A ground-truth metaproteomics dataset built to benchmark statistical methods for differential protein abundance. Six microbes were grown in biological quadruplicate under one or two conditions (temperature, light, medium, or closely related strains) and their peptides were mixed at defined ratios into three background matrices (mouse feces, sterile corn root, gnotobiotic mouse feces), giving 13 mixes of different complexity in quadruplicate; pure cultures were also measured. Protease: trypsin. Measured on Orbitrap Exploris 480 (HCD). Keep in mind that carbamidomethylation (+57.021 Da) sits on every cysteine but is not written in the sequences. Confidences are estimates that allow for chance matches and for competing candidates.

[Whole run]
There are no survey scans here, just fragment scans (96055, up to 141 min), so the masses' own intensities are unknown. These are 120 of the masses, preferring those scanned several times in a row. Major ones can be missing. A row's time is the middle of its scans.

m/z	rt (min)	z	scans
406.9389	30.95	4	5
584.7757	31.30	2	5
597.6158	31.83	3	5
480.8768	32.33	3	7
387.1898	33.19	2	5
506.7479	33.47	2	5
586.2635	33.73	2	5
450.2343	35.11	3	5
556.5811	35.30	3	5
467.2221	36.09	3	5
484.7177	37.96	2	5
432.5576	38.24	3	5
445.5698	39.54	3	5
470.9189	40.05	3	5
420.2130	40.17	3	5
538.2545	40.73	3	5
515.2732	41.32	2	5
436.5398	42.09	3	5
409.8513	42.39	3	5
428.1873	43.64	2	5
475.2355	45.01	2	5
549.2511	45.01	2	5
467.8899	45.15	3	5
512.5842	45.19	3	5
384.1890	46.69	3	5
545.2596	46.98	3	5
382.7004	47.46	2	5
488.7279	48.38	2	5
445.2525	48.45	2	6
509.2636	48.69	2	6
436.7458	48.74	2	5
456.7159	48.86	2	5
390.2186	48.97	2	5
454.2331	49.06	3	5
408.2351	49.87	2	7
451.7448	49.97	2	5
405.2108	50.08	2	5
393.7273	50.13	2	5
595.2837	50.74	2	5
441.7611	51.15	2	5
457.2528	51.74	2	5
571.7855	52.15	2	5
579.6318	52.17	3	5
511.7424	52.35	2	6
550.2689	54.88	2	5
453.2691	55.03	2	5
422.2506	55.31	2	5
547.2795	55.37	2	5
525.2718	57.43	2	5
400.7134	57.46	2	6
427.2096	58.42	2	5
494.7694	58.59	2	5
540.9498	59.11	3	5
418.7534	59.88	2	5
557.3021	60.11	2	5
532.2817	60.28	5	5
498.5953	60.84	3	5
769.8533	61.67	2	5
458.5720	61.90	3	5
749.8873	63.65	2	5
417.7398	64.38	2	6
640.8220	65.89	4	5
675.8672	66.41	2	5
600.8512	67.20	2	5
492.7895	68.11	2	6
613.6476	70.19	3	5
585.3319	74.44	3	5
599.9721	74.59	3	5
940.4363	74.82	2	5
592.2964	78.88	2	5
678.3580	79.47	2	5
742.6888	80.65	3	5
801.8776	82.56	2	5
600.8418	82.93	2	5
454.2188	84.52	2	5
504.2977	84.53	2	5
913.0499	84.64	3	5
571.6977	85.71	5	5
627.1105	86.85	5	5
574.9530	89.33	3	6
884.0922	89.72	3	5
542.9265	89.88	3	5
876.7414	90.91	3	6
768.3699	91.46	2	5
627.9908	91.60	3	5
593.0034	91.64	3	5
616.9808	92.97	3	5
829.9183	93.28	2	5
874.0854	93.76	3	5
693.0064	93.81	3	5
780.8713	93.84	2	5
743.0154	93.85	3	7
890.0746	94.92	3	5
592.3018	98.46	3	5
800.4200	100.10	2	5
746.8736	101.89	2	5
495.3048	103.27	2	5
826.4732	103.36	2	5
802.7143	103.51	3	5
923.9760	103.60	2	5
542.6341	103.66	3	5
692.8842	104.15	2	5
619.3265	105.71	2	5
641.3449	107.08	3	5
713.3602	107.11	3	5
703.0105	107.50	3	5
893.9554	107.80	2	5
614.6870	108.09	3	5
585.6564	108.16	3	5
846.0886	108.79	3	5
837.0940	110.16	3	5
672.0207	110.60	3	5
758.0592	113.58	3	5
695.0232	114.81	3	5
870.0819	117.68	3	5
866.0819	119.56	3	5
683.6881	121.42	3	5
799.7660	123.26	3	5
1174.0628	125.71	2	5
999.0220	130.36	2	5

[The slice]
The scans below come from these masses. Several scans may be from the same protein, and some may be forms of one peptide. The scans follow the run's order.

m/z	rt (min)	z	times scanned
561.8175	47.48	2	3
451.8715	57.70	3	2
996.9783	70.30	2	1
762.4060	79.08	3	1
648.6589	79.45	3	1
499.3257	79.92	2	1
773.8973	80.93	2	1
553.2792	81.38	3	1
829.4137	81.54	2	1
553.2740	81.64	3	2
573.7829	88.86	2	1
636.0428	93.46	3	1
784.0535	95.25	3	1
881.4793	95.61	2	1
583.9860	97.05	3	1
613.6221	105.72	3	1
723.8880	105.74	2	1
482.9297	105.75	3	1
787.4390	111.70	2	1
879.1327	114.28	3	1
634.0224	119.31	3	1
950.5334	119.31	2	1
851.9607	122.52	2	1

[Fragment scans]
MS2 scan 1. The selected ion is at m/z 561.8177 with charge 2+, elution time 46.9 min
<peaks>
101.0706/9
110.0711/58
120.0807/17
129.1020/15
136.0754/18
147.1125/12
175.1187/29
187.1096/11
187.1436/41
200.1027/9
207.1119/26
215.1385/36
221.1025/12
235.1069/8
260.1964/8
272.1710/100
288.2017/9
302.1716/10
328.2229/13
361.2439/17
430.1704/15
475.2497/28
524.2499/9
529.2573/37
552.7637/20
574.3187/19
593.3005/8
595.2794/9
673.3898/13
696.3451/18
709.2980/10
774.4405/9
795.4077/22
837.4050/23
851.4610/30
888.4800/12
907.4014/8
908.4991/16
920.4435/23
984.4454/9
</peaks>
Ion assignments: 175.1187 y1; 272.1710 y2; 696.3451 y6; 795.4077 y7; 908.4991 y8; 215.1385 b2; 328.2229 b3; 851.4610 b8; 187.1436 a2; 110.0711 imm H
ID: TLIVATHDPR
Confidence: 99%
Protein: Component of ABC transporter (pRL90276, Q1M8G6, Rhizobium johnstonii)
Apparently also in the isolation window: AYNTVVPSSGK/2 at m/z 561.79, with 147.1125 y1; 235.1069 b2; 475.2497 y5; 574.3187 y6; 673.3898 y7; 888.4800 y9

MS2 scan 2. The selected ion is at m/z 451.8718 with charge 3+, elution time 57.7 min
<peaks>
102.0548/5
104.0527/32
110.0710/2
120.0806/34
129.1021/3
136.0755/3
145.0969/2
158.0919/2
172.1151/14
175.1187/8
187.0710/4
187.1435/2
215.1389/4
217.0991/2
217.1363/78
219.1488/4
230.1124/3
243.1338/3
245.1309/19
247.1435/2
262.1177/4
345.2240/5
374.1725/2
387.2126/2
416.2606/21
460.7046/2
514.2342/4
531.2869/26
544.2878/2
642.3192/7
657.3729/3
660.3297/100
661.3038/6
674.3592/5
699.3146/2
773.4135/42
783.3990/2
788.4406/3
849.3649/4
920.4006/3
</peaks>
Ion assignments: 175.1187 y1; 514.2342 y4; 661.3038 y5; 849.3649 y7; 920.4006 y8; 460.7046 y8(2+); 262.1177 b2; 158.0919 y1-NH3; 230.1124 int(TAG); 104.0527 imm M; 110.0710 imm H; 120.0806 imm F
ID: FNATAGMFSHDR
Confidence: 99%
Protein: Ribosomal RNA small subunit methyltransferase (RL0119, Q1MN45, Rhizobium johnstonii)
Apparently also in the isolation window: MLEDAGLR/2 at m/z 452.73, with 245.1309 b2; 345.2240 y3; 374.1725 b3; 416.2606 y4; 531.2869 y5; 660.3297 y6; 773.4135 y7

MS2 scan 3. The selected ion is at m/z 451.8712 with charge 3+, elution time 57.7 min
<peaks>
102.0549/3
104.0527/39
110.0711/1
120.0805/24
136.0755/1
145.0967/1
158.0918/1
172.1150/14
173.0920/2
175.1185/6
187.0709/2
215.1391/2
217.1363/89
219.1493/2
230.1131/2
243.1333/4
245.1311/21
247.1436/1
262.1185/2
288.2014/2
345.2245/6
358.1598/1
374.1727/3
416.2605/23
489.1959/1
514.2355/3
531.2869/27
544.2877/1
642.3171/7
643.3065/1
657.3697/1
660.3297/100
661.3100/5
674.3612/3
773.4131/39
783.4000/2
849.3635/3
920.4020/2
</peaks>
Same precursor as scan 2 and at about the same time. Shared peaks include that scan's b2, y1, y4, y5, y7 and y8.
Ion assignments: 175.1185 y1; 514.2355 y4; 661.3100 y5; 849.3635 y7; 920.4020 y8; 262.1185 b2; 158.0918 y1-NH3; 104.0527 imm M; 110.0711 imm H; 120.0805 imm F
ID: FNATAGMFSHDR
Confidence: 99%
Protein: Ribosomal RNA small subunit methyltransferase (RL0119, Q1MN45, Rhizobium johnstonii)
Apparently also in the isolation window: MLEDAGLR/2 at m/z 452.73, with 245.1311 b2; 288.2014 y2; 345.2245 y3; 374.1727 b3; 416.2605 y4; 531.2869 y5; 660.3297 y6; 773.4131 y7

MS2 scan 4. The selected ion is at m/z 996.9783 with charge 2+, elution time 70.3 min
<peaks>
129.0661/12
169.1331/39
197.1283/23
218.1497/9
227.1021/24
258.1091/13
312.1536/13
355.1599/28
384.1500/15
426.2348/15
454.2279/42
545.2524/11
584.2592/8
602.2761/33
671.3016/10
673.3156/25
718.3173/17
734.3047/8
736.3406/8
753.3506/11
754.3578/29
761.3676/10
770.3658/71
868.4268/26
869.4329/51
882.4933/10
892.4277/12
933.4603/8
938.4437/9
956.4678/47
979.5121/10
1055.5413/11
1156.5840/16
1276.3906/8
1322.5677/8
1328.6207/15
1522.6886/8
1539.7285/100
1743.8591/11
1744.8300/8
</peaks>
Ion assignments: 218.1497 y2; 545.2524 y5; 602.2761 y6; 673.3156 y7; 869.4329 y9; 956.4678 y10; 1055.5413 y11; 1156.5840 y12; 1328.6207 y14; 1539.7285 y16; 770.3658 y16(2+); 868.4268 y18(2+); 129.0661 b2; 258.1091 b3; 355.1599 b4; 454.2279 b5; 584.2592 y6-H2O; 938.4437 y10-H2O; 1522.6886 y16-NH3; 761.3676 y16-H2O(2+); 426.2348 a5; 169.1331 int(PV-CO); 197.1283 int(PV); 227.1021 int(EP); 384.1500 int(PNGD)
ID: GAEPVPNGDTVSPVAGPDDAK
Confidence: 99%
Protein: Component of ABC transporter (pRL90276, Q1M8G6, Rhizobium johnstonii)

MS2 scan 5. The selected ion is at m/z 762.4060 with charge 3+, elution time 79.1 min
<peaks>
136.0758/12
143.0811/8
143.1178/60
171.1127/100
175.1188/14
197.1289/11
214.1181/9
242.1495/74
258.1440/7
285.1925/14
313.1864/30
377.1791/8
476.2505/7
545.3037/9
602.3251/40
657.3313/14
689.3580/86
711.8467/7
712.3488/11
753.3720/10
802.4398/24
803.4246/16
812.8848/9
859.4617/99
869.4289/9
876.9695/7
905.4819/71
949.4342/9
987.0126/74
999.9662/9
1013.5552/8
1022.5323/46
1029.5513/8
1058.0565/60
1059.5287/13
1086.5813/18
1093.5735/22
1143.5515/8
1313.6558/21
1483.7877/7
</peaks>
Ion assignments: 175.1188 y1; 545.3037 y5; 602.3251 y6; 689.3580 y7; 802.4398 y8; 859.4617 y9; 1086.5813 y12; 876.9695 y18(2+); 905.4819 y19(2+); 987.0126 y20(2+); 1022.5323 y21(2+); 1058.0565 y22(2+); 1093.5735 y23(2+); 171.1127 b2; 242.1495 b3; 313.1864 b4; 476.2505 b5; 1013.5552 b10; 1313.6558 b14; 657.3313 b14(2+); 143.1178 a2; 285.1925 a4; 143.0811 int(AA); 214.1181 int(AAA); 258.1440 int(GLS); 377.1791 int(AAAY); 136.0758 imm Y
ID: VAAAYGNRPLGEGGIGLSGGEALR
Confidence: 99%
Protein: Component of ABC transporter (pRL90276, Q1M8G6, Rhizobium johnstonii)

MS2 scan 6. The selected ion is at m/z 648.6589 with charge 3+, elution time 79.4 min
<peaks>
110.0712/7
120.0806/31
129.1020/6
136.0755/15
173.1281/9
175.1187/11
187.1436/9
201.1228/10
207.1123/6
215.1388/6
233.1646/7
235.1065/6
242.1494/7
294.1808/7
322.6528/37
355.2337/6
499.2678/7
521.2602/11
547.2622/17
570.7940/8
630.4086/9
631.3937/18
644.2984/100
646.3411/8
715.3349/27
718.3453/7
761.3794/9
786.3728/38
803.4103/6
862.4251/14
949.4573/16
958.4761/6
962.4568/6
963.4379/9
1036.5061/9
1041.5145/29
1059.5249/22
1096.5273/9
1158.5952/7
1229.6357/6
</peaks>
Ion assignments: 175.1187 y1; 644.2984 y6; 322.6528 y6(2+); 715.3349 y7; 786.3728 y8; 215.1388 b2; 499.2678 b4; 958.4761 b9; 1059.5249 b10; 1158.5952 b11; 1229.6357 b12; 1041.5145 b10-H2O; 521.2602 b10-H2O(2+); 570.7940 b11-H2O(2+); 187.1436 a2; 242.1494 int(VAA); 110.0712 imm H; 120.0806 imm F
ID: TLFHPFASGTVAAPGEGER
Confidence: 90%
Protein: Ribosomal RNA small subunit methyltransferase (RL0119, Q1MN45, Rhizobium johnstonii)
Apparently also in the isolation window: LSFSTDVGESVR/2 at m/z 648.83, with 201.1228 b2; 761.3794 y7; 862.4251 y8; 949.4573 y9; 1096.5273 y10

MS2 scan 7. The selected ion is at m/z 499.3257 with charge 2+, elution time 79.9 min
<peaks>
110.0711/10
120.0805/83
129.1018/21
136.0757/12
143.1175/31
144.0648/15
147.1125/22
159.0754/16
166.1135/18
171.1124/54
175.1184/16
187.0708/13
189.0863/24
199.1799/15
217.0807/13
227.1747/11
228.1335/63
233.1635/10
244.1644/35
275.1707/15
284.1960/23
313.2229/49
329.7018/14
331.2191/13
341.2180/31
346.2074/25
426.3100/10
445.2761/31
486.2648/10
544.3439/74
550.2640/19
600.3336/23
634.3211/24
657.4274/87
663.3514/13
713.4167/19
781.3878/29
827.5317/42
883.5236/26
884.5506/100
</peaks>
Ion assignments: 147.1125 y1; 275.1707 y3; 346.2074 y4; 445.2761 y5; 544.3439 y6; 657.4274 y7; 827.5317 y9; 884.5506 y10; 171.1124 b2; 228.1335 b3; 341.2180 b4; 129.1018 y1-H2O; 143.1175 a2; 313.2229 a4; 199.1799 int(LI-CO); 227.1747 int(LI)
ID: LGGLIVVAGAK
Confidence: 99%
Protein: Ribosomal RNA small subunit methyltransferase (RL0119, Q1MN45, Rhizobium johnstonii)
Apparently also in the isolation window: IGLILQDPK/2 at m/z 498.81, with 244.1644 y2; 284.1960 b3; 600.3336 y5; 713.4167 y6; 883.5236 y8

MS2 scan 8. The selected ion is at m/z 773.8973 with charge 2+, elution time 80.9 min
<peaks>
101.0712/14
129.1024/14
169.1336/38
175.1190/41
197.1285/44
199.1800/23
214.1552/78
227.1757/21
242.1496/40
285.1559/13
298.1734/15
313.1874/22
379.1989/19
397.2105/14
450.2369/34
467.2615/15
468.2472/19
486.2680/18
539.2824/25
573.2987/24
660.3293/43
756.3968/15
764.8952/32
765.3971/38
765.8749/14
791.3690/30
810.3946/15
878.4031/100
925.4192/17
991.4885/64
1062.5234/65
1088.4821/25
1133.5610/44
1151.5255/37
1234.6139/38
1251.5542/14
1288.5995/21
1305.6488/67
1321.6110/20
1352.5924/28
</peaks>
Ion assignments: 175.1190 y1; 486.2680 y4; 573.2987 y5; 660.3293 y6; 791.3690 y7; 878.4031 y8; 991.4885 y9; 1062.5234 y10; 1133.5610 y11; 1234.6139 y12; 1305.6488 y13; 242.1496 b2; 313.1874 b3; 397.2105 b4-NH3; 467.2615 b5-H2O; 468.2472 b5-NH3; 539.2824 b6-NH3; 101.0712 a1; 214.1552 a2; 764.8952 parent-H2O(2+); 169.1336 int(PV-CO); 197.1285 int(PV); 765.3971 parent-H2O(2+) 13C
ID: QIATAALSMSSPVDR
Confidence: 99%
Protein: Component of ABC transporter (pRL90276, Q1M8G6, Rhizobium johnstonii)

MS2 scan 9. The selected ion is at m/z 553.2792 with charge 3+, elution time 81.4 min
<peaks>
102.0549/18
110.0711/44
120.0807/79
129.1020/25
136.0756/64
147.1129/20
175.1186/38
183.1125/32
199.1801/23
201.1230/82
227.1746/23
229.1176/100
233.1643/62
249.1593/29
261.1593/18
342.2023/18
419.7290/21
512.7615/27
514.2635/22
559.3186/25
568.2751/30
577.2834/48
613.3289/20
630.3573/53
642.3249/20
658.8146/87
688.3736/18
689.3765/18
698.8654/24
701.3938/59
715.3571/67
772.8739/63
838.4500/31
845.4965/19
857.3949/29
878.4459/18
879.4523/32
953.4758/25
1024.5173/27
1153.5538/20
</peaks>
Ion assignments: 175.1186 y1; 559.3186 y5; 630.3573 y6; 701.3938 y7; 838.4500 y8; 419.7290 y8(2+); 953.4758 y9; 1024.5173 y10; 512.7615 y10(2+); 1153.5538 y11; 577.2834 y11(2+); 658.8146 y12(2+); 715.3571 y13(2+); 772.8739 y14(2+); 229.1176 b2; 342.2023 b3; 613.3289 y6-NH3; 568.2751 y11-H2O(2+); 201.1230 a2; 102.0549 imm E; 110.0711 imm H; 136.0756 imm Y
ID: LDLYEADHAALEAAR
Confidence: 99%
Protein: Ribosomal RNA small subunit methyltransferase (RL0119, Q1MN45, Rhizobium johnstonii)

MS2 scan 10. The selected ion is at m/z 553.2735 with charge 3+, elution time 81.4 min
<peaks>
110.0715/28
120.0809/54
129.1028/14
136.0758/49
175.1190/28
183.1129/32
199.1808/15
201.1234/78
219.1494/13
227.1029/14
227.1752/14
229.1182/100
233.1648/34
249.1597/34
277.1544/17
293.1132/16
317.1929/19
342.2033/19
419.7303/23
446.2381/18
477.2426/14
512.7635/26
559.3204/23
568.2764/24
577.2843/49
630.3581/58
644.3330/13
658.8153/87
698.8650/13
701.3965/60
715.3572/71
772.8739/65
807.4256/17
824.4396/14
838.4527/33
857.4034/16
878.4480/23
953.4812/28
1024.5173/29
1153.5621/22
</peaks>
The same precursor as scan 9 and at about the same time. Recurring here: that scan's y9, y10, y10(2+), y11, y11(2+), y12(2+), y13(2+) and y14(2+).
Ion assignments: 175.1190 y1; 317.1929 y3; 446.2381 y4; 559.3204 y5; 630.3581 y6; 701.3965 y7; 838.4527 y8; 419.7303 y8(2+); 953.4812 y9; 477.2426 y9(2+); 1024.5173 y10; 512.7635 y10(2+); 1153.5621 y11; 577.2843 y11(2+); 658.8153 y12(2+); 715.3572 y13(2+); 772.8739 y14(2+); 229.1182 b2; 342.2033 b3; 568.2764 y11-H2O(2+); 201.1234 a2; 249.1597 int(LY-CO); 277.1544 int(LY); 293.1132 int(YE); 110.0715 imm H; 136.0758 imm Y
ID: LDLYEADHAALEAAR
Confidence: 90%
Protein: Ribosomal RNA small subunit methyltransferase (RL0119, Q1MN45, Rhizobium johnstonii)

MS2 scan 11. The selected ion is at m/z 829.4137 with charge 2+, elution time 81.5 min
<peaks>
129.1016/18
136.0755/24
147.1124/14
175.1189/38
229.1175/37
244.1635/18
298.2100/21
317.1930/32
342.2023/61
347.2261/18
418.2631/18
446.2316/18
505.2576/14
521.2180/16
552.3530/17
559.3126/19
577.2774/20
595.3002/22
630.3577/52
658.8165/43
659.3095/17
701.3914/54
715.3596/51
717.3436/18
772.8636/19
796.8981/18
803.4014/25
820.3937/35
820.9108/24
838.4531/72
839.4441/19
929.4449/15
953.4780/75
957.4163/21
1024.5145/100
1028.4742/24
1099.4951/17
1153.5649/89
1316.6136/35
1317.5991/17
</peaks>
The same neutral mass as scan 9, at another charge and at about the same time. The peaks in common include that scan's y8, y9, y10, y11, y11(2+), y12(2+), y13(2+) and y14(2+).
Ion assignments: 175.1189 y1; 317.1930 y3; 446.2316 y4; 559.3126 y5; 630.3577 y6; 701.3914 y7; 838.4531 y8; 953.4780 y9; 1024.5145 y10; 1153.5649 y11; 577.2774 y11(2+); 1316.6136 y12; 658.8165 y12(2+); 715.3596 y13(2+); 772.8636 y14(2+); 229.1175 b2; 342.2023 b3; 505.2576 b4; 957.4163 b8; 1028.4742 b9; 1099.4951 b10; 820.3937 parent-H2O(2+); 820.9108 parent-NH3(2+); 136.0755 imm Y
ID: LDLYEADHAALEAAR
Confidence: 99%
Protein: Ribosomal RNA small subunit methyltransferase (RL0119, Q1MN45, Rhizobium johnstonii)

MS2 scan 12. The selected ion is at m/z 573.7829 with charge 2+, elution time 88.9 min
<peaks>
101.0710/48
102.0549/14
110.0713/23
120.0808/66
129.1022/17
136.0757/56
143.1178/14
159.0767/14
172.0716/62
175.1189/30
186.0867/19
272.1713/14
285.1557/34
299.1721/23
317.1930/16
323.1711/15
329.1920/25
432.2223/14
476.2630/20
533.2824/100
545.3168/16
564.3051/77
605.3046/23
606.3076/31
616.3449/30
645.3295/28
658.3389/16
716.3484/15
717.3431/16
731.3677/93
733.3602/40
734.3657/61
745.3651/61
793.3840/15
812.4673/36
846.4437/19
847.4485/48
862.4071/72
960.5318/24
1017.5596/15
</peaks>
Ion assignments: 175.1189 y1; 317.1930 y3; 432.2223 y4; 616.3449 y6; 731.3677 y7; 862.4071 y8; 172.0716 b2; 285.1557 b3
ID: GNLMDALDAAR
Confidence: 99%
Protein: Component of ABC transporter (pRL90276, Q1M8G6, Rhizobium johnstonii)

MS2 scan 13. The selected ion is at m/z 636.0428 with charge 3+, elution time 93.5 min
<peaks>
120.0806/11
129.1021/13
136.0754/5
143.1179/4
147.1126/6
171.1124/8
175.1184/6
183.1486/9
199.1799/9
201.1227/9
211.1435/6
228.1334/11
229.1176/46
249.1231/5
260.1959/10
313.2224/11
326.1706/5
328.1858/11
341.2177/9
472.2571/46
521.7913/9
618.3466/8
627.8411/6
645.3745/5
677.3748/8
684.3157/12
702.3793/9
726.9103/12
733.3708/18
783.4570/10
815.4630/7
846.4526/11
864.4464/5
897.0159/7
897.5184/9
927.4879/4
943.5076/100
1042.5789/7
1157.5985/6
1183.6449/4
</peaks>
Relative to scan 7, the neutral mass is about 908.47 Da heavier. The peaks in common include that scan's b2, b3 and b4. Moved by the same mass: scan 7's y3 to 1183.6449 (y11 here).
Ion assignments: 175.1184 y1; 927.4879 y8; 1183.6449 y11; 627.8411 y12(2+); 677.3748 y13(2+); 726.9103 y14(2+); 783.4570 y15(2+); 897.0159 y18(2+); 171.1124 b2; 228.1334 b3; 341.2177 b4; 143.1179 a2; 313.2224 a4; 897.5184 y18(2+) 13C
ID: LGGLIVVAGAKEDGIQPLR
Confidence: 99%
Protein: Ribosomal RNA small subunit methyltransferase (RL0119, Q1MN45, Rhizobium johnstonii)
Apparently also in the isolation window: IDVPIDSGVDLK/2 at m/z 635.85, with 147.1126 y1; 229.1176 b2; 260.1959 y2; 328.1858 b3; 618.3466 y6; 733.3708 y7; 846.4526 y8; 943.5076 y9; 1042.5789 y10; 1157.5985 y11

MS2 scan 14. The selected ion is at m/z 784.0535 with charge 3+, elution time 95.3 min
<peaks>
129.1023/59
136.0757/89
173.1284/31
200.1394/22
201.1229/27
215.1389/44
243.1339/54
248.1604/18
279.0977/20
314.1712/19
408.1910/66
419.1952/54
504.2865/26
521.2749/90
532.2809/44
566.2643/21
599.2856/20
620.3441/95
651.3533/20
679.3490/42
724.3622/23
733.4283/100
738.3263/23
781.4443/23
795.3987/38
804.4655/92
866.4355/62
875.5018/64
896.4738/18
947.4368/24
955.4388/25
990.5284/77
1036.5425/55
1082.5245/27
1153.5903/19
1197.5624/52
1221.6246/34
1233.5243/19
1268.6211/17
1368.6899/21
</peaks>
Ion assignments: 248.1604 y2; 408.1910 y3; 521.2749 y4; 620.3441 y5; 733.4283 y6; 804.4655 y7; 875.5018 y8; 990.5284 y9; 1153.5903 y10; 1268.6211 y11; 243.1339 b2; 314.1712 b3; 781.4443 b7; 896.4738 b8; 1197.5624 b11; 599.2856 b11(2+); 738.3263 b13(2+); 129.1023 y1-H2O; 215.1389 a2; 200.1394 int(AK); 279.0977 int(DY); 136.0757 imm Y
ID: IEAKPEIDGEDYDAALVLCTK
Confidence: 99%
Protein: Ribosomal RNA small subunit methyltransferase (RL0119, Q1MN45, Rhizobium johnstonii)
Apparently also in the isolation window: TVFGQGLAAYTVDAR/2 at m/z 784.91, with 201.1229 b2; 724.3622 y6; 795.3987 y7; 866.4355 y8; 1036.5425 y10; 1221.6246 y12; 1368.6899 y13

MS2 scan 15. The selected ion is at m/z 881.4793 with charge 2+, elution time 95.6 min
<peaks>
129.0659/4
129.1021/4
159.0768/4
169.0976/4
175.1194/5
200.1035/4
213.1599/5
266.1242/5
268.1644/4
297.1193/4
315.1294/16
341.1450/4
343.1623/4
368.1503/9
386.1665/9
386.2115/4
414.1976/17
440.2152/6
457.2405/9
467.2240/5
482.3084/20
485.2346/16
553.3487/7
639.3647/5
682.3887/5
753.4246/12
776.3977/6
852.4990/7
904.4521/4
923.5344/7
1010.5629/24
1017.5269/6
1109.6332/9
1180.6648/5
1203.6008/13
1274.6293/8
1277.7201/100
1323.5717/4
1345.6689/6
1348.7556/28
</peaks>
Ion assignments: 175.1194 y1; 482.3084 y4; 553.3487 y5; 682.3887 y6; 753.4246 y7; 852.4990 y8; 923.5344 y9; 1010.5629 y10; 1109.6332 y11; 1180.6648 y12; 1277.7201 y13; 639.3647 y13(2+); 1348.7556 y14; 129.0659 b2; 200.1035 b3; 315.1294 b4; 414.1976 b5; 485.2346 b6; 297.1193 b4-H2O; 467.2240 b6-H2O; 457.2405 a6; 169.0976 int(AP); 268.1644 int(VAP)
ID: GAADVAPAVSAVAEAPPIR
Confidence: 99%
Protein: Component of ABC transporter (pRL90276, Q1M8G6, Rhizobium johnstonii)
Apparently also in the isolation window: SAEEAAGEIQSAWDGIK/2 at m/z 881.43, with 159.0768 b2; 776.3977 y7; 904.4521 y8; 1203.6008 y11; 1345.6689 y13

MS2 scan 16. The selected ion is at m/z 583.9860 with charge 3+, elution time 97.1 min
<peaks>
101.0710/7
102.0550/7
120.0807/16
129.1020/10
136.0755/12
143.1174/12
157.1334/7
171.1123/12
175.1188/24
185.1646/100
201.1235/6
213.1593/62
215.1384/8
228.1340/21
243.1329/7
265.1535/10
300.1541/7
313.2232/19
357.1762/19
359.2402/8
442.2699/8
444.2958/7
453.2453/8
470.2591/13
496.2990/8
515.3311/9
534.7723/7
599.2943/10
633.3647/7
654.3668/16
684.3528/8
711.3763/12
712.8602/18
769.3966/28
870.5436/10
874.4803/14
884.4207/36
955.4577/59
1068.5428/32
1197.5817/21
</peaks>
Ion assignments: 175.1188 y1; 359.2402 y3; 496.2990 y4; 654.3668 y6; 769.3966 y7; 884.4207 y8; 955.4577 y9; 1068.5428 y10; 534.7723 y10(2+); 1197.5817 y11; 599.2943 y11(2+); 684.3528 y13(2+); 712.8602 y14(2+); 213.1593 b2; 185.1646 a2; 143.1174 int(IG-CO); 171.1123 int(IG); 215.1384 int(IE-CO); 228.1340 int(IGG); 243.1329 int(IE); 300.1541 int(GIE); 357.1762 int(GGIE); 102.0550 imm E
ID: IVIGGIELADDSAHALR
Confidence: 99%
Protein: Component of ABC transporter (pRL90276, Q1M8G6, Rhizobium johnstonii)

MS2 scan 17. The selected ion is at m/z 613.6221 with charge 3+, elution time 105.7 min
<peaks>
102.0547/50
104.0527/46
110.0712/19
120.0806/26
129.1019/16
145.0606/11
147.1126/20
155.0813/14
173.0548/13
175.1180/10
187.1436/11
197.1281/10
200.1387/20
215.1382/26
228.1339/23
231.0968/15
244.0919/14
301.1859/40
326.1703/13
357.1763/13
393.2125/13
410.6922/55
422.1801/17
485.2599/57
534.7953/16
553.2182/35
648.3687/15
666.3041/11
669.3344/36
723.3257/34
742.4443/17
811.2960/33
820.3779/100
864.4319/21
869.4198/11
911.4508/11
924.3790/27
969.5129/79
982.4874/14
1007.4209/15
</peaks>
Ion assignments: 175.1180 y1; 422.1801 y3; 553.2182 y4; 666.3041 y5; 723.3257 y6; 820.3779 y7; 410.6922 y7(2+); 326.1703 b3-H2O; 869.4198 b8-H2O; 102.0547 a1; 215.1382 a2; 104.0527 imm M
ID: EITIAETEMPGLMSCR as its M+1 isotope
Confidence: 90%
Protein: Adenosylhomocysteinase (ahcY, Q1MNC6, Rhizobium johnstonii)

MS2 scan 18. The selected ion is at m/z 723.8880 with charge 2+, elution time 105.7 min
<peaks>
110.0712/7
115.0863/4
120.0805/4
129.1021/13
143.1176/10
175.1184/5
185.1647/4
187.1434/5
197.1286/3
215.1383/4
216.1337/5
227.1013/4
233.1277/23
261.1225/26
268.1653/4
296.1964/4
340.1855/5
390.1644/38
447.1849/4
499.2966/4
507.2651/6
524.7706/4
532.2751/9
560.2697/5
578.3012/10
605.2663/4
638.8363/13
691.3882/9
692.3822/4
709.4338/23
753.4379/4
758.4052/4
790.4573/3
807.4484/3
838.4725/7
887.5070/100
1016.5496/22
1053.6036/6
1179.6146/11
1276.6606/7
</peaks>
Ion assignments: 175.1184 y1; 507.2651 y4; 578.3012 y5; 691.3882 y6; 790.4573 y7; 887.5070 y8; 1016.5496 y9; 1179.6146 y10; 1276.6606 y11; 638.8363 y11(2+); 268.1653 b3; 560.2697 b5; 143.1176 a2; 532.2751 a5; 197.1286 int(PV); 227.1013 int(EP); 233.1277 int(PY-CO); 261.1225 int(PY); 390.1644 int(PYE); 120.0805 imm F
ID: GLPYEPVLAANFR
Confidence: 99%
Protein: Ribosomal RNA small subunit methyltransferase (RL0119, Q1MN45, Rhizobium johnstonii)
Apparently also in the isolation window: LTLKNPDEHIILPEIISKEPLGPAVR/4 at m/z 723.92, with 215.1383 b2; 499.2966 y5; 709.4338 y7; 838.4725 y8; 1053.6036 y10

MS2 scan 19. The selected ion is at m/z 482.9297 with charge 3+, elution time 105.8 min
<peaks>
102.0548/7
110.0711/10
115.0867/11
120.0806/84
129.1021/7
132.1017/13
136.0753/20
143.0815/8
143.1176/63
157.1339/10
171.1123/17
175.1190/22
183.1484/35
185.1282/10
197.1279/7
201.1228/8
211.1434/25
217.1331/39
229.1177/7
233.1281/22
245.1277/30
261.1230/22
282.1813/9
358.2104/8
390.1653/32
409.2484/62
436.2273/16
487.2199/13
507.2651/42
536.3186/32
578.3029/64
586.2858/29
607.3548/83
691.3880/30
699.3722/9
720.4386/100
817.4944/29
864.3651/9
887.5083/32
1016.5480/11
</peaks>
The same neutral mass as scan 18, at another charge and at about the same time. The peaks in common include that scan's y1, y4, y5, y6, y8 and y9.
Ion assignments: 175.1190 y1; 436.2273 y3; 507.2651 y4; 578.3029 y5; 691.3880 y6; 887.5083 y8; 1016.5480 y9; 171.1123 b2; 143.1176 a2; 390.1653 int(PYE); 487.2199 int(PYEP); 586.2858 int(PYEPV); 699.3722 int(PYEPVL); 102.0548 imm E; 120.0806 imm F; 136.0753 imm Y
ID: GLPYEPVLAANFR
Confidence: 99%
Protein: Ribosomal RNA small subunit methyltransferase (RL0119, Q1MN45, Rhizobium johnstonii)
Apparently also in the isolation window: FPLATFLR/2 at m/z 482.78, with 245.1277 b2; 358.2104 b3; 536.3186 y4; 607.3548 y5; 720.4386 y6; 817.4944 y7

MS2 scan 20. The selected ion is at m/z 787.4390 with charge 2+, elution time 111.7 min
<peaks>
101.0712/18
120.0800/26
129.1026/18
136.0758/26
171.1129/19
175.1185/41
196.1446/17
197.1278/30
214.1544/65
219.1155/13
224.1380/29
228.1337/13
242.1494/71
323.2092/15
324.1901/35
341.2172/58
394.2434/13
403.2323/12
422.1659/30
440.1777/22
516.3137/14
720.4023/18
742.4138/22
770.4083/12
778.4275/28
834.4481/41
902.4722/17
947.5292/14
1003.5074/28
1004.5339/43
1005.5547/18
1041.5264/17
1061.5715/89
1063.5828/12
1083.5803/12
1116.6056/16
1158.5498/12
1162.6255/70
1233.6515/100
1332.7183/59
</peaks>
Ion assignments: 175.1185 y1; 403.2323 y3; 516.3137 y4; 720.4023 y6; 834.4481 y7; 947.5292 y8; 1061.5715 y10; 1162.6255 y11; 1233.6515 y12; 1332.7183 y13; 242.1494 b2; 341.2172 b3; 224.1380 b2-H2O; 323.2092 b3-H2O; 324.1901 b3-NH3; 394.2434 b4-H2O; 1041.5264 b11-NH3; 101.0712 a1; 214.1544 a2; 778.4275 parent-H2O(2+); 171.1129 int(VA); 228.1337 int(LN); 120.0800 imm F
ID: QLVATGGLNGFLLDR
Confidence: 99%
Protein: Component of ABC transporter (pRL90276, Q1M8G6, Rhizobium johnstonii)

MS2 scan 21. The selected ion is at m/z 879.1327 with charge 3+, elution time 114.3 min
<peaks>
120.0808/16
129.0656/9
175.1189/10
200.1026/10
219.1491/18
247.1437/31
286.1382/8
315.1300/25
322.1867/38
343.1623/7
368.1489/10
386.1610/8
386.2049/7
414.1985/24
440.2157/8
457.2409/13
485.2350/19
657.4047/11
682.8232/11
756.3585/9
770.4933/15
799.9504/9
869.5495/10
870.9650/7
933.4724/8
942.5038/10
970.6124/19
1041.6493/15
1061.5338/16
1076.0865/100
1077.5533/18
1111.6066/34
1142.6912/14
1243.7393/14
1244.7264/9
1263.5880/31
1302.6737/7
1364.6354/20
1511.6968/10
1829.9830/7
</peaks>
Relative to scan 15, this peptide measures about 873.43 Da heavier. Recurring here: that scan's b2, b3, b4, b5, b6 and y1. Shifted by that mass, divided by the ion's charge: that scan's y13(2+) to 1076.0865 (y20(2+) here).
Ion assignments: 175.1189 y1; 322.1867 y2; 942.5038 y17(2+); 1076.0865 y20(2+); 1111.6066 y21(2+); 129.0656 b2; 200.1026 b3; 315.1300 b4; 414.1985 b5; 485.2350 b6; 386.2049 a5; 457.2409 a6; 286.1382 int(ADV); 343.1623 int(ENV); 120.0808 imm F
ID: GAADVAPAVSAVAEAPPIRIENVDFR
Confidence: 90%
Protein: Component of ABC transporter (pRL90276, Q1M8G6, Rhizobium johnstonii)

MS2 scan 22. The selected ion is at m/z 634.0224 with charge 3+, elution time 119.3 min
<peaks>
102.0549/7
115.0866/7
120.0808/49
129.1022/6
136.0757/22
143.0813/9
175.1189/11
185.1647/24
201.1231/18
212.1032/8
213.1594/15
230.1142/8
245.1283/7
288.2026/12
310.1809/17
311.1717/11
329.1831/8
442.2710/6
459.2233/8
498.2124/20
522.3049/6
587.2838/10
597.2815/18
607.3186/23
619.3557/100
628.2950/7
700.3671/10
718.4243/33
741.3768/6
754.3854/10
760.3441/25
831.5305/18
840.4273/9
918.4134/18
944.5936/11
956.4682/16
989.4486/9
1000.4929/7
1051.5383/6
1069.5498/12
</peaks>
Ion assignments: 175.1189 y1; 522.3049 y4; 619.3557 y5; 310.1809 y5(2+); 718.4243 y6; 944.5936 y8; 143.0813 b2; 230.1142 b3; 329.1831 b4; 442.2710 b5; 956.4682 b10; 1069.5498 b11; 212.1032 b3-H2O; 311.1717 b4-H2O; 1051.5383 b11-H2O; 115.0866 a2; 102.0549 imm E; 136.0757 imm Y
ID: AASVIGEQAELIVPYLAR
Confidence: 80%
Alternatives: AASVLGEQAELIVPYLAR, probability 20%
I/L variants: identical fragment masses.
Protein: Component of ABC transporter (pRL90276, Q1M8G6, Rhizobium johnstonii)
Apparently also in the isolation window: IVPFVDGALASAYVYCR/3 at m/z 634.32, with 213.1594 b2; 498.2124 y3; 597.2815 y4; 760.3441 y5; 918.4134 y7; 989.4486 y8

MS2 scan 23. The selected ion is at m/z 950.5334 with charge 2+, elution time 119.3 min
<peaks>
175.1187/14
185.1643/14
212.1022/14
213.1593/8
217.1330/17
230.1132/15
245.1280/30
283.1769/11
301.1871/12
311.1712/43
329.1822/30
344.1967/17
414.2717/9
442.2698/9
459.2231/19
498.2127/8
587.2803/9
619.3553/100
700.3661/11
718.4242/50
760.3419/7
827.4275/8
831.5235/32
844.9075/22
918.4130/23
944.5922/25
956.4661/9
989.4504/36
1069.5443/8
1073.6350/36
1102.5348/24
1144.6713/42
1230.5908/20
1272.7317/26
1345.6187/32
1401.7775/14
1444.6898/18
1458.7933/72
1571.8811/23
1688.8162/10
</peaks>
Ion assignments: 175.1187 y1; 619.3553 y5; 718.4242 y6; 944.5922 y8; 1073.6350 y9; 1144.6713 y10; 1272.7317 y11; 1401.7775 y12; 1458.7933 y13; 1571.8811 y14; 230.1132 b3; 329.1822 b4; 442.2698 b5; 827.4275 b9; 956.4661 b10; 1069.5443 b11; 212.1022 b3-H2O; 311.1712 b4-H2O; 301.1871 a4; 414.2717 a5
ID: AASVIGEQAELIVPYLAR
Confidence: 80%
Alternatives: AASVLGEQAELIVPYLAR, probability 20%
I/L variants: identical fragment masses.
Protein: Component of ABC transporter (pRL90276, Q1M8G6, Rhizobium johnstonii)
Apparently also in the isolation window: IVPFVDGALASAYVYCR/2 at m/z 950.99, with 213.1593 b2; 498.2127 y3; 760.3419 y5; 918.4130 y7; 989.4504 y8; 1102.5348 y9; 1230.5908 y11; 1345.6187 y12; 1444.6898 y13; 1688.8162 y15

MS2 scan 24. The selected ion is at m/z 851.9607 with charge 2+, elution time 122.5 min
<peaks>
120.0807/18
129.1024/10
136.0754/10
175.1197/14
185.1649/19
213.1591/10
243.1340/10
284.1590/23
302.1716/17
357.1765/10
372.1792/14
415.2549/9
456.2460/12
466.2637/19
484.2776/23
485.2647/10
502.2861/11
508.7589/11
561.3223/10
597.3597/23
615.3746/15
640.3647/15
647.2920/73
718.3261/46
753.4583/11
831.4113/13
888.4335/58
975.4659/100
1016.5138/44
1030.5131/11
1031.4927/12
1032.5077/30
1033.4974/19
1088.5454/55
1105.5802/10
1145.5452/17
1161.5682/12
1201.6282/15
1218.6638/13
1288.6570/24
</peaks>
Ion assignments: 175.1197 y1; 647.2920 y6; 718.3261 y7; 831.4113 y8; 888.4335 y9; 975.4659 y10; 1088.5454 y11; 1201.6282 y12; 1288.6570 y13; 302.1716 b3; 415.2549 b4; 502.2861 b5; 615.3746 b6; 284.1590 b3-H2O; 484.2776 b5-H2O; 597.3597 b6-H2O
ID: STLLSLISGLAPCTGGR
Confidence: 99%
Protein: Component of ABC transporter (pRL90276, Q1M8G6, Rhizobium johnstonii)

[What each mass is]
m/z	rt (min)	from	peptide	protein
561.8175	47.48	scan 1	TLIVATHDPR	Component of ABC transporter (Q1M8G6)
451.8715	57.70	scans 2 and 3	FNATAGMFSHDR	Ribosomal RNA small subunit methyltransferase (Q1MN45)
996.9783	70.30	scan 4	GAEPVPNGDTVSPVAGPDDAK	Component of ABC transporter (Q1M8G6)
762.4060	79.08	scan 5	VAAAYGNRPLGEGGIGLSGGEALR	Component of ABC transporter (Q1M8G6)
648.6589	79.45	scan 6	TLFHPFASGTVAAPGEGER	Ribosomal RNA small subunit methyltransferase (Q1MN45)
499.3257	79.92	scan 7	LGGLIVVAGAK	Ribosomal RNA small subunit methyltransferase (Q1MN45)
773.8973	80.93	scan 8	QIATAALSMSSPVDR	Component of ABC transporter (Q1M8G6)
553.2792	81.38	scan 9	LDLYEADHAALEAAR	Ribosomal RNA small subunit methyltransferase (Q1MN45)
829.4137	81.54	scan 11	LDLYEADHAALEAAR	Ribosomal RNA small subunit methyltransferase (Q1MN45)
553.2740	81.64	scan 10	LDLYEADHAALEAAR	Ribosomal RNA small subunit methyltransferase (Q1MN45)
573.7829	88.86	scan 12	GNLMDALDAAR	Component of ABC transporter (Q1M8G6)
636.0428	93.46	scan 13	LGGLIVVAGAKEDGIQPLR	Ribosomal RNA small subunit methyltransferase (Q1MN45)
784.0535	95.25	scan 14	IEAKPEIDGEDYDAALVLCTK	Ribosomal RNA small subunit methyltransferase (Q1MN45)
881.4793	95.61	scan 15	GAADVAPAVSAVAEAPPIR	Component of ABC transporter (Q1M8G6)
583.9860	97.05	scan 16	IVIGGIELADDSAHALR	Component of ABC transporter (Q1M8G6)
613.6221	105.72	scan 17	EITIAETEMPGLMSCR as its M+1 isotope	ahcY
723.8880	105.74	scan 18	GLPYEPVLAANFR	Ribosomal RNA small subunit methyltransferase (Q1MN45)
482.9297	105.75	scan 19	GLPYEPVLAANFR	Ribosomal RNA small subunit methyltransferase (Q1MN45)
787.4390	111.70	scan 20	QLVATGGLNGFLLDR	Component of ABC transporter (Q1M8G6)
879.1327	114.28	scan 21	GAADVAPAVSAVAEAPPIRIENVDFR	Component of ABC transporter (Q1M8G6)
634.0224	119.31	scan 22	AASVIGEQAELIVPYLAR (I or L uncertain)	Component of ABC transporter (Q1M8G6)
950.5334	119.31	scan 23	AASVIGEQAELIVPYLAR (I or L uncertain)	Component of ABC transporter (Q1M8G6)
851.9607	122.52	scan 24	STLLSLISGLAPCTGGR	Component of ABC transporter (Q1M8G6)

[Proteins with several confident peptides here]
- Scans 1, 4, 5, 8, 12, 15, 16, 20, 21, 22, 23 and 24: 11 peptides of Component of ABC transporter (pRL90276, Q1M8G6, Rhizobium johnstonii). These scans cover residues 13-33, 111-125, 133-150, 205-219, 347-372, 405-438, 469-479, 483-506 and 550-559 of its 581 residues.
- Scans 2, 3, 6, 7, 9, 10, 11, 13, 14, 18 and 19: 7 peptides of Ribosomal RNA small subunit methyltransferase (RL0119, Q1MN45, Rhizobium johnstonii). These scans cover residues 8-26, 64-84, 102-120, 167-178, 222-236 and 308-320 of its 338 residues.